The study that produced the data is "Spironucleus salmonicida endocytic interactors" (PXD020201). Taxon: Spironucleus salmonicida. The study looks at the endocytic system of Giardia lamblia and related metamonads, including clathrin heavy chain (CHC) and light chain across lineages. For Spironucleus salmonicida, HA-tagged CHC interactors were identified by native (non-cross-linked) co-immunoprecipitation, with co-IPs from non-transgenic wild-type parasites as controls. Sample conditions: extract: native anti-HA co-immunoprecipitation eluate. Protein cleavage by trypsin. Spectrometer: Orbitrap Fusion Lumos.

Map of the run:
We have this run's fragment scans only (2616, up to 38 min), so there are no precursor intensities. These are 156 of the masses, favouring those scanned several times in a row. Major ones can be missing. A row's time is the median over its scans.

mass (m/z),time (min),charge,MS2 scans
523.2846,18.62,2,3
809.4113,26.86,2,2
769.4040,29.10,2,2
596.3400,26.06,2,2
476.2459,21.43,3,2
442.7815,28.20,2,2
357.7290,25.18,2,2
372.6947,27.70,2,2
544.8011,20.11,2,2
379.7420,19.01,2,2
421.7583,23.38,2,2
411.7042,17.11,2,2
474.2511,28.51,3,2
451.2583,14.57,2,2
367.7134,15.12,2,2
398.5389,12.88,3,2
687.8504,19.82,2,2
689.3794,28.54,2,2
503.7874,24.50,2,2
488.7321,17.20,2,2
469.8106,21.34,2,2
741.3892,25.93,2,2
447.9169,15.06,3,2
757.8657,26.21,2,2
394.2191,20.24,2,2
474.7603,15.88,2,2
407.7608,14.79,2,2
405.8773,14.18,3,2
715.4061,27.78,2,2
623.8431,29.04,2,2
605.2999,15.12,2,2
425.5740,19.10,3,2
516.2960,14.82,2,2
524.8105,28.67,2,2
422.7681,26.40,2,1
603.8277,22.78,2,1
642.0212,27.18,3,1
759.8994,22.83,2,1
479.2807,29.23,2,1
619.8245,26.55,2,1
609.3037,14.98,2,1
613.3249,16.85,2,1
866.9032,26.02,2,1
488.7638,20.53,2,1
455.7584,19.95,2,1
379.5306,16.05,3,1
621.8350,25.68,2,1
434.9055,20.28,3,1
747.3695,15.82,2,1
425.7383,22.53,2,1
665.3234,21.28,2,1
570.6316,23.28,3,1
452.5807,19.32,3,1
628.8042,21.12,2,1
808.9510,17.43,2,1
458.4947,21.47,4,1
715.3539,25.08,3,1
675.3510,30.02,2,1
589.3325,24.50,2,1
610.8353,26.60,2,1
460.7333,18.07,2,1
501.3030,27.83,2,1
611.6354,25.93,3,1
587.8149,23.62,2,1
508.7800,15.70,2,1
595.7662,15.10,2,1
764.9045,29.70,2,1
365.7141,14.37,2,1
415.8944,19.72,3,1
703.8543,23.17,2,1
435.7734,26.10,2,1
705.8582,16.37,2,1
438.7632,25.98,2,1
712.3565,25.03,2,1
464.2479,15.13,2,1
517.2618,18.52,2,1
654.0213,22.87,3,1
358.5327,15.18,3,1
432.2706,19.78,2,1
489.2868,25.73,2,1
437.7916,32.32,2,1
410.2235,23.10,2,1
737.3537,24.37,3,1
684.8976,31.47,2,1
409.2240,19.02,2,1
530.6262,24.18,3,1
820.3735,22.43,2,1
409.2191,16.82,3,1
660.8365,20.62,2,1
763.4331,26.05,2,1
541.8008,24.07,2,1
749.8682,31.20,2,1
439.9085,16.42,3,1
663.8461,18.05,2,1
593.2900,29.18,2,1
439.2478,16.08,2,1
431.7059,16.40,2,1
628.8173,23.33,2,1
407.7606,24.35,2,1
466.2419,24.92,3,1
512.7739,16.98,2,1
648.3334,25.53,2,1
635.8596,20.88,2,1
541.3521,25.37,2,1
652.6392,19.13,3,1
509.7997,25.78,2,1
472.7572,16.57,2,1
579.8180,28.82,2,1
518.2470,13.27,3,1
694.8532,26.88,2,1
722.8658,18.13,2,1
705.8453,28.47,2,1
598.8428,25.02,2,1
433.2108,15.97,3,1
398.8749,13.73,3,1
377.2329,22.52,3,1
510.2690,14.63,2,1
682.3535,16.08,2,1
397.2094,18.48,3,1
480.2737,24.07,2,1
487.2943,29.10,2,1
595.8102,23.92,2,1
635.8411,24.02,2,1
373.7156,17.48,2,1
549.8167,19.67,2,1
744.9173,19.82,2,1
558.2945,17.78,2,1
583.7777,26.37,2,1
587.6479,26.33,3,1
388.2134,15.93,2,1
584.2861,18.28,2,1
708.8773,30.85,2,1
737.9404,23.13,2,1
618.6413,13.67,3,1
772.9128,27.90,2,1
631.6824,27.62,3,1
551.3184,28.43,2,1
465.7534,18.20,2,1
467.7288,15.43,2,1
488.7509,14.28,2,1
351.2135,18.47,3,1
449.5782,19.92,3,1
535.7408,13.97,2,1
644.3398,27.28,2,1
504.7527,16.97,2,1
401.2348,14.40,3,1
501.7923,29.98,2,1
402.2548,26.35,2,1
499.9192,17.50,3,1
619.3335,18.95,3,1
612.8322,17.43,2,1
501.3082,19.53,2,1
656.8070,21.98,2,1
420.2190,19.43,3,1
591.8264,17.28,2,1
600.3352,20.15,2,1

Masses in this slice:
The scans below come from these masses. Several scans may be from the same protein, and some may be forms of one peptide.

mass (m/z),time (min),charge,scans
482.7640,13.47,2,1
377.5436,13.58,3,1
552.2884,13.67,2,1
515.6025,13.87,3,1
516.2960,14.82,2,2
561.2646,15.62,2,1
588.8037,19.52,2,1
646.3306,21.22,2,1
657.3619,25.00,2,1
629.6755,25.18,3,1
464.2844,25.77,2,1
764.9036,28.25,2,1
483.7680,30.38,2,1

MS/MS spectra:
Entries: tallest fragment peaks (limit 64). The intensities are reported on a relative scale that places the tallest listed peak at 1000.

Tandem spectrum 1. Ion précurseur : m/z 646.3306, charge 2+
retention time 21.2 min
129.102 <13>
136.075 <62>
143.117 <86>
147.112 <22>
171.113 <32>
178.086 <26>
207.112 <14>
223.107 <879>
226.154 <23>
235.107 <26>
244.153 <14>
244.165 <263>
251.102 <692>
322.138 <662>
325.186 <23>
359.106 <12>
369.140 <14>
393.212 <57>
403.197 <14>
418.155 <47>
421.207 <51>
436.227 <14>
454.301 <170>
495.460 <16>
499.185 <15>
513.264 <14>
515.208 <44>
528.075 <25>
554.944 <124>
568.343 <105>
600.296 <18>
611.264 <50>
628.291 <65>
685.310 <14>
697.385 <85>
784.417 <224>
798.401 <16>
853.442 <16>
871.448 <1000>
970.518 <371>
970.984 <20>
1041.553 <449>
Possible identities:
1. SYAVSSENPLPK - confident, 99%
From: Cilia- and flagella-associated protein 91 (SS50377_13247, V6LPY8)
Ions assigned: 129.10: y1-H2O | 136.08: imm. Y | 143.12: int. AV-CO | 147.11: y1 | 171.11: int. AV | 207.11: int. YA-CO | 223.11: a2 | 226.15: y2-H2O | 235.11: int. YA | 244.17: y2 | 251.10: b2 | 322.14: b3 | 325.19: int. NPL | 393.21: a4 | 403.20: b4-H2O | 418.16: int. SSEN | 421.21: b4 | 436.23: y8++ | 454.30: y4 | 568.34: y5 | 697.39: y6 | 784.42: y7 | 853.44: y8-H2O | 871.45: y8 | 970.52: y9 | 1041.55: y10

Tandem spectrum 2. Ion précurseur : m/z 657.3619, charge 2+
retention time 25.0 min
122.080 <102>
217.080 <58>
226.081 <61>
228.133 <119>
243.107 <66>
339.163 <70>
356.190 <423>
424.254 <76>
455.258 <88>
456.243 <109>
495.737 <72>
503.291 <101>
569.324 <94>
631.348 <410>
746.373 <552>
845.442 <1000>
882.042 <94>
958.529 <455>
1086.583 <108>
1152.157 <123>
Possible identities:
1. INQLVDQLTNR - confident, 99%
From: Cilia- and flagella-associated protein 91 (SS50377_13247, V6LPY8)
Ions assigned: 228.13: b2 | 243.11: int. NQ | 339.16: b3-NH3 | 356.19: b3 | 455.26: int. NQLV | 456.24: int. QLVD | 503.29: y4 | 631.35: y5 | 746.37: y6 | 845.44: y7 | 958.53: y8 | 1086.58: y9

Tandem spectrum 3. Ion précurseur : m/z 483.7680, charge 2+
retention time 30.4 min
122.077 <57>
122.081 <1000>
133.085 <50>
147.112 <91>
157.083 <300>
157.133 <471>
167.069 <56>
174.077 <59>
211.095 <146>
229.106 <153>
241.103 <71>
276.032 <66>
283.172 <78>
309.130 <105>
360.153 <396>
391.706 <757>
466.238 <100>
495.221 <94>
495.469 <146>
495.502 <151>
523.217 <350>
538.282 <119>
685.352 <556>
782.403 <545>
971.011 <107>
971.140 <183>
Possible identities:
1. ALPFDYLK - likely, 80%
From: Nucleolar protein NOP52 (SS50377_10757, V6LWH5), if the peptide is right
Ions assigned: 147.11: y1 | 157.13: a2 | 360.15: int. PFD | 391.71: y6++ | 523.22: int. PFDY | 538.28: y4 | 685.35: y5 | 782.40: y6

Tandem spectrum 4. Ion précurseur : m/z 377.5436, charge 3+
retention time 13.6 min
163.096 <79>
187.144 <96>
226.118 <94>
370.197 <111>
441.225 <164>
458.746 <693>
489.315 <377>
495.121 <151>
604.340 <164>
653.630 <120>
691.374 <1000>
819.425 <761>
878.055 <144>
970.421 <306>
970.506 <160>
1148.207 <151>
Possible identities:
1. ITPQSDVSRK - confident, 99%
From: Adaptin (SS50377_13539, V6LPB8)
Ions assigned: 187.14: a2 | 226.12: int. PQ | 458.75: y8++ | 489.32: y4 | 604.34: y5 | 691.37: y6 | 819.43: y7

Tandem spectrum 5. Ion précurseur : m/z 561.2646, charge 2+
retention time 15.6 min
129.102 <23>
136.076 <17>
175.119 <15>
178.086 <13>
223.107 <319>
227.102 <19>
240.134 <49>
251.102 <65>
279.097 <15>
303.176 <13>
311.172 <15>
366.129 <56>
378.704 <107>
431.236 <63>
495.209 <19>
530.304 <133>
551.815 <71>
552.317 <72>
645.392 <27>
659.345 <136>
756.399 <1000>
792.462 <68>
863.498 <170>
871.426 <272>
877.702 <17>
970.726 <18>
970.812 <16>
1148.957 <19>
Possible identities:
1. SYDPEVQQR - confident, 99%
From: Adaptin (SS50377_13539, V6LPB8)
Ions assigned: 136.08: imm. Y | 175.12: y1 | 223.11: a2 | 227.10: int. PE | 251.10: b2 | 279.10: int. YD | 303.18: y2 | 366.13: b3 | 378.70: y6++ | 431.24: y3 | 530.30: y4 | 659.35: y5 | 756.40: y6 | 871.43: y7

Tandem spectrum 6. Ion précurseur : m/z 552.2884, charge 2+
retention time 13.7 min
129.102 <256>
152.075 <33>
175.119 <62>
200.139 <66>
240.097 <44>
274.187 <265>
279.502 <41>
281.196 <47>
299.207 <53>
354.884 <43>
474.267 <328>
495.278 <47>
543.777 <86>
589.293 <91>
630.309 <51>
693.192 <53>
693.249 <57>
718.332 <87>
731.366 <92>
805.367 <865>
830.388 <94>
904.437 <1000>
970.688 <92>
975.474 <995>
Possible identities:
1. KAVSEDAEVR - confident, 99%
From: Cilia- and flagella-associated protein 91 (SS50377_13247, V6LPY8)
Ions assigned: 175.12: y1 | 200.14: b2 | 274.19: y2 | 281.20: b3-H2O | 299.21: b3 | 474.27: y4 | 543.78: precursor-NH3++ | 589.29: y5 | 630.31: b6 | 718.33: y6 | 805.37: y7 | 830.39: b8 | 904.44: y8 | 975.47: y9

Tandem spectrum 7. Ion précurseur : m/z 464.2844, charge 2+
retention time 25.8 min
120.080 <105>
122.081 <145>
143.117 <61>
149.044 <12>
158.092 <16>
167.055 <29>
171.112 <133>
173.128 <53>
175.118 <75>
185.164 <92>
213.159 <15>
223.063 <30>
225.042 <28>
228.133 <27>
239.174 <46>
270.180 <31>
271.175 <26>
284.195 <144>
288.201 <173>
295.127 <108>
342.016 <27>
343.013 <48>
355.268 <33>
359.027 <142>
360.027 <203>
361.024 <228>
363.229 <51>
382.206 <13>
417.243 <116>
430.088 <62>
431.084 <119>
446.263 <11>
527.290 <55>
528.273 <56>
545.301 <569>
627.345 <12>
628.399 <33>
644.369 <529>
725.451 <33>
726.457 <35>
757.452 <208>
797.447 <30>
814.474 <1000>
Possible identities:
1. IGLVQELR - confident, 99%
From: Cilia- and flagella-associated protein 91 (SS50377_13247, V6LPY8)
Ions assigned: 143.12: a2 | 158.09: y1-NH3 | 171.11: b2 | 175.12: y1 | 185.16: int. LV-CO | 213.16: int. LV | 228.13: int. VQ | 270.18: int. GLV | 271.18: y2-NH3 | 284.20: b3 | 288.20: y2 | 417.24: y3 | 527.29: y4-H2O | 528.27: y4-NH3 | 545.30: y4 | 627.35: y5-NH3 | 644.37: y5 | 757.45: y6 | 797.45: y7-NH3 | 814.47: y7

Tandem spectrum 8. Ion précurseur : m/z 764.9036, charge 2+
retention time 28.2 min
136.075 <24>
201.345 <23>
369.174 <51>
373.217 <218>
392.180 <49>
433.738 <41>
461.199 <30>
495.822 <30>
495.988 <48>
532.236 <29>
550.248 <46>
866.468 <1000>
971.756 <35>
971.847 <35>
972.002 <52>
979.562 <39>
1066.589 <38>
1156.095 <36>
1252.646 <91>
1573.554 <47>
Possible identities:
1. LYDASIPPALDPTR - probable, 90%
From: Cilia- and flagella-associated protein 91 (SS50377_13247, V6LPY8)
Ions assigned: 136.08: imm. Y | 373.22: y3 | 392.18: b3 | 433.74: y8++ | 532.24: b5-H2O | 550.25: b5 | 866.47: y8 | 1066.59: y10 | 1252.65: y12

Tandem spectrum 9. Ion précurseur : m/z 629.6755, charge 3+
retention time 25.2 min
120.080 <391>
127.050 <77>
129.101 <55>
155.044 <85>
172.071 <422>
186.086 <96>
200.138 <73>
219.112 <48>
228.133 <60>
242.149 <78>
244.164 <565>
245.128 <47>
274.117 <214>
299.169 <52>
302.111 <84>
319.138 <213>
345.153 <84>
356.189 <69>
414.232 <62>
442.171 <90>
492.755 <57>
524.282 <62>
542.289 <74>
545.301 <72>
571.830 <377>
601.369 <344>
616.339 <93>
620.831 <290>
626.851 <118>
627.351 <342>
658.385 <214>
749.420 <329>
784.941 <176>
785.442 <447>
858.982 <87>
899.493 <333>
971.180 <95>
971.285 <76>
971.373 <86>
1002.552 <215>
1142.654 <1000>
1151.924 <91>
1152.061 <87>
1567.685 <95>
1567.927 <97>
Possible identities:
1. GNFANIQPTSKQPFLPK - probable, 90%
From: Adaptin (SS50377_13539, V6LPB8)
Ions assigned: 120.08: imm. F | 129.10: y1-H2O | 155.04: b2-NH3 | 172.07: b2 | 186.09: int. AN | 200.14: int. NI-CO | 219.11: int. FA | 228.13: int. NI | 242.15: int. IQ | 244.16: y2 | 245.13: int. PF | 299.17: int. ANI | 302.11: b3-NH3 | 319.14: b3 | 356.19: int. NIQ | 414.23: int. PTSK | 542.29: int. PTSKQ | 571.83: y10++ | 601.37: y5 | 626.85: y11-H2O++ | 627.35: y11-NH3++ | 749.42: y13++ | 784.94: y14++ | 1142.65: y10

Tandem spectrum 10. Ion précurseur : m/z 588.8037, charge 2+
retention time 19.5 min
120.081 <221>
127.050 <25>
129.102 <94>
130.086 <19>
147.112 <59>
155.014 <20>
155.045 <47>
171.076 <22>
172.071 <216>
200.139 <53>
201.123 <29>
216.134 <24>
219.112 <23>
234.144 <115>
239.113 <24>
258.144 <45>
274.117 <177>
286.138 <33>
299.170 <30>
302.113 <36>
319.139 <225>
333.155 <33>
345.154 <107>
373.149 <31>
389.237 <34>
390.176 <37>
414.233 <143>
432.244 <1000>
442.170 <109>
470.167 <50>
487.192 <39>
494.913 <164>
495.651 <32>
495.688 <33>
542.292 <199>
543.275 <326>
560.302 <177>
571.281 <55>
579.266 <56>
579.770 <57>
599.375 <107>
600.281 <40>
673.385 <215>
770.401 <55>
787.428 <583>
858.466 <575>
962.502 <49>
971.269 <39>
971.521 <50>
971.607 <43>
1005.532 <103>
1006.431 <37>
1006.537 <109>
Relative to scan 9, the neutral mass is about 710.41 Da lighter. Recurring here: scan 9's b2 and b3. Shifted by that mass: scan 9's y10 to 432.24 (y4 here).
Possible identities:
1. GNFANIQPTSK - confident, 99%
From: Adaptin (SS50377_13539, V6LPB8)
Ions assigned: 120.08: imm. F | 129.10: y1-H2O | 130.09: y1-NH3 | 147.11: y1 | 155.05: b2-NH3 | 172.07: b2 | 216.13: y2-H2O | 219.11: int. FA | 234.14: y2 | 286.14: int. PTS | 299.17: int. ANI | 302.11: b3-NH3 | 319.14: b3 | 333.16: int. NFA | 373.15: b4-NH3 | 390.18: b4 | 414.23: y4-H2O | 432.24: y4 | 487.19: b5-NH3 | 542.29: y5-H2O | 543.28: y5-NH3 | 560.30: y5 | 600.28: b6-NH3 | 673.39: y6 | 770.40: y7-NH3 | 787.43: y7 | 858.47: y8 | 1005.53: y9 | 1006.54: y9 isotope

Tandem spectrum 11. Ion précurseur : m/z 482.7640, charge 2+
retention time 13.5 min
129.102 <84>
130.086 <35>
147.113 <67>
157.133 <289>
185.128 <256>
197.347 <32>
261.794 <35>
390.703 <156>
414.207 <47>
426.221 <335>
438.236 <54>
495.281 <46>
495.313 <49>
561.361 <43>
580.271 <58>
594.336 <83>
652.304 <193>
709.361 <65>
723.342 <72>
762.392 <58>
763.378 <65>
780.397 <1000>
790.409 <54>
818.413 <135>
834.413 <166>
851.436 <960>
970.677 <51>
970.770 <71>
Possible identities:
1. IAADRYQK - confident, 98%
From: Cilia- and flagella-associated protein 91 (SS50377_13247, V6LPY8)
Ions assigned: 129.10: y1-H2O | 130.09: y1-NH3 | 147.11: y1 | 157.13: a2 | 185.13: b2 | 390.70: y6++ | 414.21: int. AADR | 426.22: y7++ | 438.24: y3 | 594.34: y4 | 709.36: y5 | 762.39: y6-H2O | 763.38: y6-NH3 | 780.40: y6 | 818.41: b7 | 834.41: y7-NH3 | 851.44: y7

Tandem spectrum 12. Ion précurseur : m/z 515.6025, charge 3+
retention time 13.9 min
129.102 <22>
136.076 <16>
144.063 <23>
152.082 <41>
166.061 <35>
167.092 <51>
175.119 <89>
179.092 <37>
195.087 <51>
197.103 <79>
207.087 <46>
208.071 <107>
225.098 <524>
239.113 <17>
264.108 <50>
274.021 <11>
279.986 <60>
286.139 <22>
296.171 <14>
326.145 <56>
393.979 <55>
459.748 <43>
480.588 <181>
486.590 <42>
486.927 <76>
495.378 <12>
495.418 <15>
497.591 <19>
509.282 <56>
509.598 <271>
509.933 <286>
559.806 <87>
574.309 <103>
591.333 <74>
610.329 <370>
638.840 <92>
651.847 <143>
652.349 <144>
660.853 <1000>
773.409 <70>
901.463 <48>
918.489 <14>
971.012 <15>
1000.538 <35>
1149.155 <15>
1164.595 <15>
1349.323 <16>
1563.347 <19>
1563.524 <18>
Possible identities:
1. SHTTTVQQAPYRR - confident, 99%
From: Cilia- and flagella-associated protein 91 (SS50377_13247, V6LPY8)
Ions assigned: 136.08: imm. Y | 175.12: y1 | 197.10: a2 | 207.09: b2-H2O | 225.10: b2 | 239.11: int. HT | 296.17: y4++ | 326.15: b3 | 459.75: y7++ | 486.59: y12+++ | 509.28: y8++ | 509.60: precursor-H2O+++ | 509.93: precursor-H2O+++ isotope | 559.81: y9++ | 574.31: y4-NH3 | 591.33: y4 | 610.33: y10++ | 651.85: y11-H2O++ | 652.35: y11-H2O++ isotope | 660.85: y11++ | 773.41: y6-NH3 | 901.46: y7-NH3 | 918.49: y7 | 1000.54: y8-NH3

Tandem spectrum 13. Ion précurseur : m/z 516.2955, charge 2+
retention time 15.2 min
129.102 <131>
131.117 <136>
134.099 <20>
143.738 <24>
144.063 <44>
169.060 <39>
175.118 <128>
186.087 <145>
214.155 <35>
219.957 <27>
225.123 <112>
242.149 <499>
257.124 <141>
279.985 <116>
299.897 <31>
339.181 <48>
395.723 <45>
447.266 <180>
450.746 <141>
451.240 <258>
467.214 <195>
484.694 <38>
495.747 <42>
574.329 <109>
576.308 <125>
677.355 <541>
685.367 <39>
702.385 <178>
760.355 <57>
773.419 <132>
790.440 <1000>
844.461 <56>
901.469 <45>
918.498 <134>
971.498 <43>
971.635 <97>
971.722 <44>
Possible identities:
1. IQITEGSKR - confident, 99%
From: Adaptin (SS50377_13539, V6LPB8)
Ions assigned: 175.12: y1 | 214.16: a2 | 225.12: b2-NH3 | 242.15: b2 | 339.18: y6++ | 395.72: y7++ | 447.27: y4 | 450.75: y8-H2O++ | 451.24: y8-NH3++ | 576.31: y5 | 677.36: y6 | 773.42: y7-NH3 | 790.44: y7 | 901.47: y8-NH3 | 918.50: y8

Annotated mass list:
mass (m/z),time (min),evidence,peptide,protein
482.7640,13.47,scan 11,IAADRYQK,Cilia- and flagella-associated protein 91 (V6LPY8)
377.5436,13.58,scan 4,ITPQSDVSRK,Adaptin (V6LPB8)
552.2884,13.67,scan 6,KAVSEDAEVR,Cilia- and flagella-associated protein 91 (V6LPY8)
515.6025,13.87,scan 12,SHTTTVQQAPYRR,Cilia- and flagella-associated protein 91 (V6LPY8)
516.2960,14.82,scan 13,IQITEGSKR,Adaptin (V6LPB8)
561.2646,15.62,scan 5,SYDPEVQQR,Adaptin (V6LPB8)
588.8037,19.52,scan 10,GNFANIQPTSK,Adaptin (V6LPB8)
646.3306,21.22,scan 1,SYAVSSENPLPK,Cilia- and flagella-associated protein 91 (V6LPY8)
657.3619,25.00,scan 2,INQLVDQLTNR,Cilia- and flagella-associated protein 91 (V6LPY8)
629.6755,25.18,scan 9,GNFANIQPTSKQPFLPK,Adaptin (V6LPB8)
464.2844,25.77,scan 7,IGLVQELR,Cilia- and flagella-associated protein 91 (V6LPY8)
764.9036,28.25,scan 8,LYDASIPPALDPTR,Cilia- and flagella-associated protein 91 (V6LPY8)
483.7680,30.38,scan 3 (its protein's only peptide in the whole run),ALPFDYLK (uncertain),"Nucleolar protein NOP52 (V6LWH5), if the peptide is right (rests on one peptide)"

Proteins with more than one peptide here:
- Scans 1, 2, 6, 7, 8, 11 and 12: 7 peptides of Cilia- and flagella-associated protein 91 (SS50377_13247, V6LPY8). These scans cover residues 6-18, 87-100, 141-151, 310-321, 409-416, 533-542 and 614-621 of its 699 residues.
- Scans 4, 5, 9, 10 and 13: 5 peptides of Adaptin (SS50377_13539, V6LPB8). These scans cover residues 579-587, 617-625, 692-708 and 713-722 of its 866 residues.